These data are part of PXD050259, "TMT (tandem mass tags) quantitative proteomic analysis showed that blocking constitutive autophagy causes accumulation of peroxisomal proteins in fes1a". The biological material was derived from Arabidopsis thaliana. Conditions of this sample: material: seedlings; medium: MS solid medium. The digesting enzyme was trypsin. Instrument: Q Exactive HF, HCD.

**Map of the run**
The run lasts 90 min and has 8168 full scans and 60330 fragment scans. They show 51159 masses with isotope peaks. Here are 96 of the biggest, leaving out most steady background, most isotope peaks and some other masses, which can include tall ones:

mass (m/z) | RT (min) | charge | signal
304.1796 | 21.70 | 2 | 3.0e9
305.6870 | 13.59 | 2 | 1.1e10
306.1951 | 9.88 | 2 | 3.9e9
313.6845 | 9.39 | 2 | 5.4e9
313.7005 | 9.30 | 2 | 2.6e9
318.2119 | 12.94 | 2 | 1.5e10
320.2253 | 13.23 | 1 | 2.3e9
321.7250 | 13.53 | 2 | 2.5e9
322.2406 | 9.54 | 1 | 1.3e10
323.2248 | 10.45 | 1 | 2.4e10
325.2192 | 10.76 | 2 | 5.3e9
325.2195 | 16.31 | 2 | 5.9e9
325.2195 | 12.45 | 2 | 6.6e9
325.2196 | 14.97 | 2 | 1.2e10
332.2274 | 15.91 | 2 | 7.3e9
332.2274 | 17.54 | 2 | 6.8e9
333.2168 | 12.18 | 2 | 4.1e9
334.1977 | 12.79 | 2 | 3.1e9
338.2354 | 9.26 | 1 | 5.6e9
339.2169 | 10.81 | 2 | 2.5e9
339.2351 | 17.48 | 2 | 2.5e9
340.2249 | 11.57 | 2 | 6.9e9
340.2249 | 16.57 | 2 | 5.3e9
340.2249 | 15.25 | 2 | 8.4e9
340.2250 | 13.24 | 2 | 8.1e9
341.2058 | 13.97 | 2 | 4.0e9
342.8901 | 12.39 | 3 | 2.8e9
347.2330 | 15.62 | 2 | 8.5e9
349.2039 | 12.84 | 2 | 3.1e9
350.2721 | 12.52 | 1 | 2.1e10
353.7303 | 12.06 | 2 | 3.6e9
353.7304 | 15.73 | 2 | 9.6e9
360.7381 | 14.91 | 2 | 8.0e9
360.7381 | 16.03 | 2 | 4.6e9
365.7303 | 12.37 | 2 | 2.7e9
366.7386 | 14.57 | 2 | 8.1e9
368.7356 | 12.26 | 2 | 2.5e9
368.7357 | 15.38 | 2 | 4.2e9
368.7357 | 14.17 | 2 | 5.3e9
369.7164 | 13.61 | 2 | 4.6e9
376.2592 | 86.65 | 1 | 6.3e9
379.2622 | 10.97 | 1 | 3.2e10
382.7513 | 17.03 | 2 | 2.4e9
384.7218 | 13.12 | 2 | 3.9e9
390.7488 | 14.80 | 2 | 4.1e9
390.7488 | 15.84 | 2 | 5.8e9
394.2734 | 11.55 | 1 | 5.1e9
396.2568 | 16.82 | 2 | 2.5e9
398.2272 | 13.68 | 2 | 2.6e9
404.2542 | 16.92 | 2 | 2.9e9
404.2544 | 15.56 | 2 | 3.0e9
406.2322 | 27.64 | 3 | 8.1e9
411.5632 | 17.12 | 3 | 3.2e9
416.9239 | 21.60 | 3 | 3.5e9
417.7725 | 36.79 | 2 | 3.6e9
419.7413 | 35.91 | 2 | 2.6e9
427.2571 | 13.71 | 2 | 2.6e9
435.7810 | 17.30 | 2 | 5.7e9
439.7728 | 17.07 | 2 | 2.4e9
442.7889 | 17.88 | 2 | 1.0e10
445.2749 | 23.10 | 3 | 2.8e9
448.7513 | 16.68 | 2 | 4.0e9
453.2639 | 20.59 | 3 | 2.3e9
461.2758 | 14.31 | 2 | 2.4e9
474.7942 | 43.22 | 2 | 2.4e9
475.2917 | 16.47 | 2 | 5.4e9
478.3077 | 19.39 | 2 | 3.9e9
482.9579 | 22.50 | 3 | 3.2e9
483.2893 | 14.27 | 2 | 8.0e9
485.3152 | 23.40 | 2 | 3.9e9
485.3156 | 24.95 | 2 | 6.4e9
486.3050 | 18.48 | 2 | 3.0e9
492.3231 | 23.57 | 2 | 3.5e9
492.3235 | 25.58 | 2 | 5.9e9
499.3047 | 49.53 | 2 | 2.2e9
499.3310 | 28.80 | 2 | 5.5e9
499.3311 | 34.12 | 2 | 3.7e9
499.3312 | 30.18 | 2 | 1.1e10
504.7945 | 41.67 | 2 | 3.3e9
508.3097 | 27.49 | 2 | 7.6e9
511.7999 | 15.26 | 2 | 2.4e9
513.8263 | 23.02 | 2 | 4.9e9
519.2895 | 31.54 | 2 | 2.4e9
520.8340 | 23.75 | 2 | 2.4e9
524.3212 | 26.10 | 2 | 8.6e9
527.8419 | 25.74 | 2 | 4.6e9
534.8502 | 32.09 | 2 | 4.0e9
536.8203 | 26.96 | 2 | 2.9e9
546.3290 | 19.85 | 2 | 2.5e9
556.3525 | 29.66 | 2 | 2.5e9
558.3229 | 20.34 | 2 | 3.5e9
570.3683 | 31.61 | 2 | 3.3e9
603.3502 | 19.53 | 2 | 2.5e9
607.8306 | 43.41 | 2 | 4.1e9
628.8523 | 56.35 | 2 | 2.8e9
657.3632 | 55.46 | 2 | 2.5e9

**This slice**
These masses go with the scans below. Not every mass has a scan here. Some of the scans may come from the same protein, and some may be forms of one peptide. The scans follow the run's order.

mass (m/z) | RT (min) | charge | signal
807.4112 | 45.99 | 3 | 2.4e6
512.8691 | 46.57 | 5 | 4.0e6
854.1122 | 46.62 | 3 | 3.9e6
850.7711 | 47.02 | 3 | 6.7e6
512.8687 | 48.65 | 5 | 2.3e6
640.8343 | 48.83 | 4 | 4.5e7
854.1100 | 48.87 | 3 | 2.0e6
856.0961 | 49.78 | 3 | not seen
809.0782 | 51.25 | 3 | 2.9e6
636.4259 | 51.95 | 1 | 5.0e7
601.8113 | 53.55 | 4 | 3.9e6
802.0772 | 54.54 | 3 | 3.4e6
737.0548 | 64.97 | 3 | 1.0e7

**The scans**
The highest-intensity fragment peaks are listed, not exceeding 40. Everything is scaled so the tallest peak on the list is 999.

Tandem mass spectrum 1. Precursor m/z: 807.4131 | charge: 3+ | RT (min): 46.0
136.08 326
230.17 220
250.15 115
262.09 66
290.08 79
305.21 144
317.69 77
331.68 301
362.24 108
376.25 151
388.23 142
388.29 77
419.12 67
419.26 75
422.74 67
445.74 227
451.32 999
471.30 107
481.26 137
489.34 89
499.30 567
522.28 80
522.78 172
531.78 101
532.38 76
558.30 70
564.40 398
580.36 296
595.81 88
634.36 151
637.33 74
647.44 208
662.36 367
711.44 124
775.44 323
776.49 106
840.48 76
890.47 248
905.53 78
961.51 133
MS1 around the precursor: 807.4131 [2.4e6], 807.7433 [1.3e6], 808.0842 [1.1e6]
Fragment matches: y1 at 451.32, b2 at 499.30, y2 at 564.40, b3 at 662.36, imm. Y at 136.08, b4 at 775.44, b3(2+) at 331.68, b5 at 890.47, b5(2+) at 445.74, y3-64 at 647.44, b7-18(2+) at 522.78, a3 at 634.36, intact tag at 305.21, b4(2+) at 388.23, b6(2+) at 481.26, b6 at 961.51, y3 at 711.44, b2(2+) at 250.15, b1 at 362.24, a2 at 471.30, y4-64 at 776.49, b7(2+) at 531.78, b9(2+) at 595.81, internal C[Carbamidomethyl]E at 290.08, y5-64 at 905.53, y4 at 840.48, b10-18(2+) at 637.33, b8-18(2+) at 558.30, internal C[Carbamidomethyl]EE at 419.12, internal TC[Carbamidomethyl] at 262.09
Interpretation: [TMTpro]-GHYLN[Deamidated]ATAGTC[Carbamidomethyl]EEM[Oxidation]IK[TMTpro] (50%); alternatively [TMTpro]-GHYLN[Deamidated]ATAGTC[Carbamidomethyl]EEM[Oxidation]LK[TMTpro] (50%)
Protein: Ribulose bisphosphate carboxylase large chain (rbcL, O03042) (or a close relative)

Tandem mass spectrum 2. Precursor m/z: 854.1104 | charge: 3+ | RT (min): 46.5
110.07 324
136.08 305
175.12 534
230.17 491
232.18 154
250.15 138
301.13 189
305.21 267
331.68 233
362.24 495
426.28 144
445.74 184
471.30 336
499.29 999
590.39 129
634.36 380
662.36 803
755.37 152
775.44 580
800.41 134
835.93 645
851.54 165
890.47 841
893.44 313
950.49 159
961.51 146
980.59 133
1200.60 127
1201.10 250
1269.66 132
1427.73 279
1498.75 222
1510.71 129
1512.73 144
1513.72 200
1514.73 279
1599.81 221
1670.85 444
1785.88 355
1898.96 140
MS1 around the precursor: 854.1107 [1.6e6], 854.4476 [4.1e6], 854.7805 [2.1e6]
Fragment matches: b2 at 499.29, b5 at 890.47, b3 at 662.36, y12(2+) at 835.93, b4 at 775.44, y1 at 175.12, b1 at 362.24, y12 at 1670.85, a3 at 634.36, y13 at 1785.88, a2 at 471.30, imm. H at 110.07, y13(2+) at 893.44, imm. Y at 136.08, y9 at 1427.73, intact tag at 305.21, b3(2+) at 331.68, y11 at 1599.81, internal HY at 301.13, b5(2+) at 445.74, y4 at 851.54, b6 at 961.51, y4(2+) at 426.28, y14 at 1898.96, b2(2+) at 250.15, y11(2+) at 800.41, y5 at 980.59, y7 at 1269.66, y2-17 at 590.39
Interpretation: [TMTpro]-GHYLN[Deamidated]ATAGTC[Carbamidomethyl]EEMIK[TMTpro]R (50%); alternatively [TMTpro]-GHYLN[Deamidated]ATAGTC[Carbamidomethyl]EEMLK[TMTpro]R (50%)
Protein: Ribulose bisphosphate carboxylase large chain (rbcL, O03042) (or a close relative)

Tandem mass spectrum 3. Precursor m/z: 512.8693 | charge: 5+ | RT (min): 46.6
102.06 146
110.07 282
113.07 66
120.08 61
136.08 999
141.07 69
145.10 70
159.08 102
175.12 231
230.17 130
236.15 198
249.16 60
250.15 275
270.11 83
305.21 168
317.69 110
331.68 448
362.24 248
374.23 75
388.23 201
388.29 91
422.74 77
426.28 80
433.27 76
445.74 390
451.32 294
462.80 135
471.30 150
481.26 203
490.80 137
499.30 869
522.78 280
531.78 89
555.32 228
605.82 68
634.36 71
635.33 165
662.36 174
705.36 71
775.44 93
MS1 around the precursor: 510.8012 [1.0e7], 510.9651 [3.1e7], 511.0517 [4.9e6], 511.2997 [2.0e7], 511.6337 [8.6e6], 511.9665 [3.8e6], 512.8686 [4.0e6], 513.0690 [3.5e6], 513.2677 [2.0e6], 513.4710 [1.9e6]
Fragment matches: imm. Y at 136.08, b2 at 499.30, b3(2+) at 331.68, b5(2+) at 445.74, imm. H at 110.07, b7-18(2+) at 522.78, b2(2+) at 250.15, b1 at 362.24, y1 at 175.12, y6(2+) at 555.32, b6(2+) at 481.26, b4(2+) at 388.23, b3 at 662.36, intact tag at 305.21, y7(2+) at 635.33, a2 at 471.30, imm. E at 102.06, y5(2+) at 490.80, internal GT at 159.08, b4 at 775.44, b7(2+) at 531.78, y4(2+) at 426.28, a3 at 634.36, y9-18(2+) at 705.36, internal GT-18 at 141.07
Interpretation: [TMTpro]-GHYLN[Deamidated]ATAGTC[Carbamidomethyl]EEMIK[TMTpro]R (50%); alternatively [TMTpro]-GHYLN[Deamidated]ATAGTC[Carbamidomethyl]EEMLK[TMTpro]R (50%)
Protein: Ribulose bisphosphate carboxylase large chain (rbcL, O03042) (or a close relative)

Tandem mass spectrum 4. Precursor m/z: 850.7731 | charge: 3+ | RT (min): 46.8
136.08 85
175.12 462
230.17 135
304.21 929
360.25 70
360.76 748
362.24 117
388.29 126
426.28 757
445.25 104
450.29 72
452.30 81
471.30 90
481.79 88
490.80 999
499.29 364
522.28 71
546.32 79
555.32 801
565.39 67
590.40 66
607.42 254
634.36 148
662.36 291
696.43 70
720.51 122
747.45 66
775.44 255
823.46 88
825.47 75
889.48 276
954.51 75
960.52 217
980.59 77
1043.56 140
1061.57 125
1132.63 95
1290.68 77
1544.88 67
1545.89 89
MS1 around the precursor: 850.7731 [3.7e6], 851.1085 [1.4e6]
Fragment matches: y5(2+) at 490.80, y2(2+) at 304.21, y6(2+) at 555.32, y4(2+) at 426.28, y3(2+) at 360.76, y1 at 175.12, b2 at 499.29, b3 at 662.36, b5 at 889.48, b4 at 775.44, y2 at 607.42, b6 at 960.52, a3 at 634.36, b7-18 at 1043.56, b7 at 1061.57, y3 at 720.51, b1 at 362.24, b5(2+) at 445.25, a2 at 471.30, y5-18(2+) at 481.79, imm. Y at 136.08, y6-18(2+) at 546.32, y5 at 980.59, b10 at 1290.68, b7-18(2+) at 522.28, a4 at 747.45, y2-17 at 590.40
Interpretation: [TMTpro]-GHYLNATAGTC[Trioxidation]EEMIK[TMTpro]R (45%); alternatively [TMTpro]-GHYLNATAGTC[Trioxidation]EEMLK[TMTpro]R (45%)
Protein: Ribulose bisphosphate carboxylase large chain (rbcL, O03042) (or a close relative)

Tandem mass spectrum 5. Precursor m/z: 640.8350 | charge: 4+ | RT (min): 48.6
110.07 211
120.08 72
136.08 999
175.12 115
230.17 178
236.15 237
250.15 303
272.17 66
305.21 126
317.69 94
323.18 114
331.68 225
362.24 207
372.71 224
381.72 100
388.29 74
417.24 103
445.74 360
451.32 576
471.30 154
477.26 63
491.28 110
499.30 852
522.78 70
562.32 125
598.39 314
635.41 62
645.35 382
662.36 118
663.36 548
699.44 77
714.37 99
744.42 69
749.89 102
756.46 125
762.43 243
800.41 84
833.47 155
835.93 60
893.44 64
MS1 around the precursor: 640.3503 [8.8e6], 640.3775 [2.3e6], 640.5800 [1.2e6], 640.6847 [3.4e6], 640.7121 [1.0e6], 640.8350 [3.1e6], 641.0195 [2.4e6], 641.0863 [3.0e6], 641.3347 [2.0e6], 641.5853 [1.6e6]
Fragment matches: imm. Y at 136.08, b2 at 499.30, b5(2+) at 445.74, b2(2+) at 250.15, b3(2+) at 331.68, imm. H at 110.07, b1 at 362.24, a2 at 471.30, intact tag at 305.21, b3 at 662.36, y1 at 175.12, y10(2+) at 749.89, y9(2+) at 714.37, y11(2+) at 800.41, b7-18(2+) at 522.78, y13(2+) at 893.44, y12(2+) at 835.93
Interpretation: [TMTpro]-GHYLN[Deamidated]ATAGTC[Carbamidomethyl]EEMIK[TMTpro]R (50%); alternatively [TMTpro]-GHYLN[Deamidated]ATAGTC[Carbamidomethyl]EEMLK[TMTpro]R (50%)
Protein: Ribulose bisphosphate carboxylase large chain (rbcL, O03042) (or a close relative)

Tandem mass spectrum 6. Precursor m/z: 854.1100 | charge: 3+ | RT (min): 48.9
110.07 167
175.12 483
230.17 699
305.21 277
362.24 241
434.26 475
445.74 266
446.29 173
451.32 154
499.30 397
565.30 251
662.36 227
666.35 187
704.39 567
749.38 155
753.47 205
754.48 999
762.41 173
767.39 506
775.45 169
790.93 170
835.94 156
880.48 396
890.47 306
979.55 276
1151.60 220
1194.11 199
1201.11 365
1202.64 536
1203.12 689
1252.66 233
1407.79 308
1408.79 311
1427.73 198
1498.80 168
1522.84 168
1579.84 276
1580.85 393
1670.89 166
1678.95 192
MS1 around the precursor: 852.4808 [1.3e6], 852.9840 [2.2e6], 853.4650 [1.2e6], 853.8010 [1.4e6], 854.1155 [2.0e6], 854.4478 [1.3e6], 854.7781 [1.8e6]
Fragment matches: y1 at 175.12, b2 at 499.30, b5 at 890.47, intact tag at 305.21, b5(2+) at 445.74, b1 at 362.24, b3 at 662.36, y9 at 1427.73, b4 at 775.45, y10 at 1498.80, imm. H at 110.07, y12(2+) at 835.94
Interpretation: [TMTpro]-GHYLN[Deamidated]ATAGTC[Carbamidomethyl]EEMIK[TMTpro]R (50%); alternatively [TMTpro]-GHYLN[Deamidated]ATAGTC[Carbamidomethyl]EEMLK[TMTpro]R (50%)
Protein: Ribulose bisphosphate carboxylase large chain (rbcL, O03042) (or a close relative)

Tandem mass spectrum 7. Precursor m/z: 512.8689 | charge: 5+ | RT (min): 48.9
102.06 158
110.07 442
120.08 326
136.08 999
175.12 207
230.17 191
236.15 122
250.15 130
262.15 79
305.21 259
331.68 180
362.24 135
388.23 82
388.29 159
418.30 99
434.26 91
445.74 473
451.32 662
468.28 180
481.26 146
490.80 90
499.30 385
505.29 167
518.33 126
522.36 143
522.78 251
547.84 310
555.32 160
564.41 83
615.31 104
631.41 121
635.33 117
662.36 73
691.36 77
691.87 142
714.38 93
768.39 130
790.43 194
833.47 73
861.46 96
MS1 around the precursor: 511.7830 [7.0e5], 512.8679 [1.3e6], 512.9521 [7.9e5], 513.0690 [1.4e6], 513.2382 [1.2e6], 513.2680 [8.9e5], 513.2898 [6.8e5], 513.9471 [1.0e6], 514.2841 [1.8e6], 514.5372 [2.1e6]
Fragment matches: imm. Y at 136.08, b5(2+) at 445.74, imm. H at 110.07, b2 at 499.30, intact tag at 305.21, b7-18(2+) at 522.78, y1 at 175.12, b3(2+) at 331.68, y6(2+) at 555.32, imm. E at 102.06, b6(2+) at 481.26, b1 at 362.24, b2(2+) at 250.15, y7(2+) at 635.33, y5(2+) at 490.80, b4(2+) at 388.23, b3 at 662.36
Interpretation: [TMTpro]-GHYLN[Deamidated]ATAGTC[Carbamidomethyl]EEMIK[TMTpro]R (50%); alternatively [TMTpro]-GHYLN[Deamidated]ATAGTC[Carbamidomethyl]EEMLK[TMTpro]R (50%)
Protein: Ribulose bisphosphate carboxylase large chain (rbcL, O03042) (or a close relative)

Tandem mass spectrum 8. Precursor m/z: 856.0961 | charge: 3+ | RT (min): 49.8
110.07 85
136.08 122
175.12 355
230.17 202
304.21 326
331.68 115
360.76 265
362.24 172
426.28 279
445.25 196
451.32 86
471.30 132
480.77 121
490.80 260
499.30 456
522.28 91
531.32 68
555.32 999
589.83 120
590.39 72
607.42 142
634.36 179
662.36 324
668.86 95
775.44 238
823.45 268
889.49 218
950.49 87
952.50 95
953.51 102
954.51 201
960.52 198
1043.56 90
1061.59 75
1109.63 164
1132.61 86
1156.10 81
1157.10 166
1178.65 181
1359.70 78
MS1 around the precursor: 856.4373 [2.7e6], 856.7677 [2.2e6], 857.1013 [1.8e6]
Fragment matches: b2 at 499.30, y1 at 175.12, y2(2+) at 304.21, b3 at 662.36, y3(2+) at 360.76, b4 at 775.44, b5 at 889.49, b6 at 960.52, b5(2+) at 445.25, a3 at 634.36, b1 at 362.24, y2 at 607.42, a2 at 471.30, imm. Y at 136.08, b6(2+) at 480.77, b3(2+) at 331.68, b7-18(2+) at 522.28, b7-18 at 1043.56, b8 at 1132.61, imm. H at 110.07, y2-17 at 590.39
Interpretation: [TMTpro]-GHYLNATAGTC[Trioxidation]EEM[Oxidation]IK[TMTpro]R (40%); alternatively [TMTpro]-GHYLNATAGTC[Trioxidation]EEM[Oxidation]LK[TMTpro]R (40%)
Protein: Ribulose bisphosphate carboxylase large chain (rbcL, O03042) (or a close relative)

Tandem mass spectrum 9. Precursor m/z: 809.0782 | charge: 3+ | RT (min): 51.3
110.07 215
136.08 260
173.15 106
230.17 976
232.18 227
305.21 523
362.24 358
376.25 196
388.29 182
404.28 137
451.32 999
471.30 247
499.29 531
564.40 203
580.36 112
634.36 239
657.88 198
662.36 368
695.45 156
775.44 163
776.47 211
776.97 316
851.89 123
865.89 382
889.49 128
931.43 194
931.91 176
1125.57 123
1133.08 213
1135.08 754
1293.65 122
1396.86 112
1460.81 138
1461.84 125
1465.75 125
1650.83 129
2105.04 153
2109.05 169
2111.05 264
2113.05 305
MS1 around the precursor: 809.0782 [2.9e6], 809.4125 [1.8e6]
Fragment matches: y1 at 451.32, b2 at 499.29, intact tag at 305.21, b13(2+) at 865.89, b3 at 662.36, b1 at 362.24, imm. Y at 136.08, a2 at 471.30, a3 at 634.36, imm. H at 110.07, y2 at 564.40, b4 at 775.44, y3 at 695.45, b5 at 889.49
Interpretation: [TMTpro]-GHYLNATAGTC[Carbamidomethyl]EEMIK[TMTpro] and a sodium ion in place of a proton (+21.982 Da), position not fixed by the fragments (45%); alternatively [TMTpro]-GHYLNATAGTC[Carbamidomethyl]EEMLK[TMTpro] with a sodium ion in place of a proton (+21.982 Da) (unlocalised) (45%)
Protein: Ribulose bisphosphate carboxylase large chain (rbcL, O03042) (or a close relative)

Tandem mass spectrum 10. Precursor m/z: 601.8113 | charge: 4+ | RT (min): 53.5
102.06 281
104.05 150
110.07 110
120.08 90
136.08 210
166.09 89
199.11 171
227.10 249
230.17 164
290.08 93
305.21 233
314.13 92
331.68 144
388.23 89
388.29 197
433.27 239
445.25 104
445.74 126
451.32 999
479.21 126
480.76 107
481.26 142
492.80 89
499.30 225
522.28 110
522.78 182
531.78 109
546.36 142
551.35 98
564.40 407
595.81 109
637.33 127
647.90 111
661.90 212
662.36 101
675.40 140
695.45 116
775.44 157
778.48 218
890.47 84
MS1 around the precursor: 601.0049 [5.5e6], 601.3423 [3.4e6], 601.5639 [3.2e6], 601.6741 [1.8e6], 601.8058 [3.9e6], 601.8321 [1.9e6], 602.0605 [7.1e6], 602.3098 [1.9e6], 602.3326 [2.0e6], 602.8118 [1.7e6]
Fragment matches: y1 at 451.32, y2 at 564.40, imm. E at 102.06, intact tag at 305.21, b2 at 499.30, imm. Y at 136.08, b7-18(2+) at 522.78, b4 at 775.44, imm. M at 104.05, b3(2+) at 331.68, b6(2+) at 481.26, b10-18(2+) at 637.33, b5(2+) at 445.74, y3 at 695.45, imm. H at 110.07, b7(2+) at 531.78, b9(2+) at 595.81, b3 at 662.36, internal C[Carbamidomethyl]E at 290.08, b4(2+) at 388.23, b5 at 890.47
Interpretation: [TMTpro]-GHYLN[Deamidated]ATAGTC[Carbamidomethyl]EEMIK[TMTpro] (50%); alternatively [TMTpro]-GHYLN[Deamidated]ATAGTC[Carbamidomethyl]EEMLK[TMTpro] (50%)
Protein: Ribulose bisphosphate carboxylase large chain (rbcL, O03042) (or a close relative)

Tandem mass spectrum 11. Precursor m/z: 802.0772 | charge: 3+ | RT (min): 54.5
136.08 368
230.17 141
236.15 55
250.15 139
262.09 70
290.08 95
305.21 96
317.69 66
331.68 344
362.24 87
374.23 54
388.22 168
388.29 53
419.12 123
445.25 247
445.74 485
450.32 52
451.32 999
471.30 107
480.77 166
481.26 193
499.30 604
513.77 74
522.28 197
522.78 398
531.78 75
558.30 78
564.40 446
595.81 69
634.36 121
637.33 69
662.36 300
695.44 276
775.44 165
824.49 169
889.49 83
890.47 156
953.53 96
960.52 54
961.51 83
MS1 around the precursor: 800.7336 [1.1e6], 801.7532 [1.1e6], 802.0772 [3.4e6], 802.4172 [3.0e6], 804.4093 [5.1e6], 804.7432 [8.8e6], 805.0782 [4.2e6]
Fragment matches: y1 at 451.32, b2 at 499.30, b5(2+) at 445.74, y2 at 564.40, b7-18(2+) at 522.78, imm. Y at 136.08, b3(2+) at 331.68, b3 at 662.36, y3 at 695.44, b6(2+) at 481.26, y4 at 824.49, b4(2+) at 388.22, b4 at 775.44, b5 at 890.47, b2(2+) at 250.15, internal C[Carbamidomethyl]EE at 419.12, a3 at 634.36, a2 at 471.30, intact tag at 305.21, y5 at 953.53, internal C[Carbamidomethyl]E at 290.08, b1 at 362.24, b6 at 961.51, b8-18(2+) at 558.30, b7(2+) at 531.78, internal TC[Carbamidomethyl] at 262.09, b10-18(2+) at 637.33, b9(2+) at 595.81
Interpretation: [TMTpro]-GHYLN[Deamidated]ATAGTC[Carbamidomethyl]EEMIK[TMTpro] (50%); alternatively [TMTpro]-GHYLN[Deamidated]ATAGTC[Carbamidomethyl]EEMLK[TMTpro] (50%)
Protein: Ribulose bisphosphate carboxylase large chain (rbcL, O03042) (or a close relative)

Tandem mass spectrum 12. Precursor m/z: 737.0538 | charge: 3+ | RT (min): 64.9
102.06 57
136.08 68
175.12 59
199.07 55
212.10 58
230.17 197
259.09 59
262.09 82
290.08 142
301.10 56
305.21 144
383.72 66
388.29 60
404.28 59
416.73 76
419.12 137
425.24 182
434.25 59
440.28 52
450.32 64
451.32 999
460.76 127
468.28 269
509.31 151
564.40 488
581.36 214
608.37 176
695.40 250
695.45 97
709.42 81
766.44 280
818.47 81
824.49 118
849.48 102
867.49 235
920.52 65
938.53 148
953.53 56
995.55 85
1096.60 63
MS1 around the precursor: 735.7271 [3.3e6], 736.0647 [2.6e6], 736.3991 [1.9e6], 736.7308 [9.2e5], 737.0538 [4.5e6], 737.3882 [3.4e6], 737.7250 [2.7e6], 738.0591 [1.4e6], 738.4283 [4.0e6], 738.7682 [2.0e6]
Fragment matches: y1 at 451.32, y2 at 564.40, b4 at 766.44, b1 at 468.28, b3 at 695.40, b5 at 867.49, b2 at 581.36, b6 at 938.53, intact tag at 305.21, internal C[Carbamidomethyl]E at 290.08, internal C[Carbamidomethyl]EE at 419.12, y4 at 824.49, b5-18 at 849.48, b7 at 995.55, internal TC[Carbamidomethyl] at 262.09, imm. Y at 136.08, b6-18 at 920.52, b8 at 1096.60, internal EE at 259.09, imm. E at 102.06, y5 at 953.53, a1 at 440.28
Interpretation: [TMTpro]-YLNATAGTC[Carbamidomethyl]EEMIK[TMTpro] (50%); alternatively [TMTpro]-YLNATAGTC[Carbamidomethyl]EEMLK[TMTpro] (50%)
Protein: Ribulose bisphosphate carboxylase large chain (rbcL, O03042) (or a close relative)

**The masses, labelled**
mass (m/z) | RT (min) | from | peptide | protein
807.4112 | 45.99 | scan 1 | [TMTpro]-GHYLN[Deamidated]ATAGTC[Carbamidomethyl]EEM[Oxidation]IK[TMTpro] (I or L uncertain) | rbcL (or a close relative)
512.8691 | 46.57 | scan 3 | [TMTpro]-GHYLN[Deamidated]ATAGTC[Carbamidomethyl]EEMIK[TMTpro]R (I or L uncertain) | rbcL (or a close relative)
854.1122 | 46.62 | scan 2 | [TMTpro]-GHYLN[Deamidated]ATAGTC[Carbamidomethyl]EEMIK[TMTpro]R (I or L uncertain) | rbcL (or a close relative)
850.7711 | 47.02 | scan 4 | [TMTpro]-GHYLNATAGTC[Trioxidation]EEMIK[TMTpro]R (I or L uncertain) | rbcL (or a close relative)
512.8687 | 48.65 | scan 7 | [TMTpro]-GHYLN[Deamidated]ATAGTC[Carbamidomethyl]EEMIK[TMTpro]R (I or L uncertain) | rbcL (or a close relative)
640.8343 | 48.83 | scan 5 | [TMTpro]-GHYLN[Deamidated]ATAGTC[Carbamidomethyl]EEMIK[TMTpro]R (I or L uncertain) | rbcL (or a close relative)
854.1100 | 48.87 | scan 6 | [TMTpro]-GHYLN[Deamidated]ATAGTC[Carbamidomethyl]EEMIK[TMTpro]R (I or L uncertain) | rbcL (or a close relative)
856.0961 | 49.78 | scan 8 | [TMTpro]-GHYLNATAGTC[Trioxidation]EEM[Oxidation]IK[TMTpro]R (I or L uncertain) | rbcL (or a close relative)
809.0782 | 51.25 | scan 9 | [TMTpro]-GHYLNATAGTC[Carbamidomethyl]EEMIK[TMTpro] with a sodium ion in place of a proton (+21.982 Da); the site is not settled (I or L uncertain) | rbcL (or a close relative)
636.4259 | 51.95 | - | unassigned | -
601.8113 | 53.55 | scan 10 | [TMTpro]-GHYLN[Deamidated]ATAGTC[Carbamidomethyl]EEMIK[TMTpro] (I or L uncertain) | rbcL (or a close relative)
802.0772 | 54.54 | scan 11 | [TMTpro]-GHYLN[Deamidated]ATAGTC[Carbamidomethyl]EEMIK[TMTpro] (I or L uncertain) | rbcL (or a close relative)
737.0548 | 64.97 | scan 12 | [TMTpro]-YLNATAGTC[Carbamidomethyl]EEMIK[TMTpro] (I or L uncertain) | rbcL (or a close relative)

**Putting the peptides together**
- Scans 1, 2, 3, 4, 5, 6, 7, 8, 9, 10, 11 and 12: 3 peptides of Ribulose bisphosphate carboxylase large chain (rbcL, O03042). These scans cover residues 237-253 of its 479 residues. Each could also come from a close relative.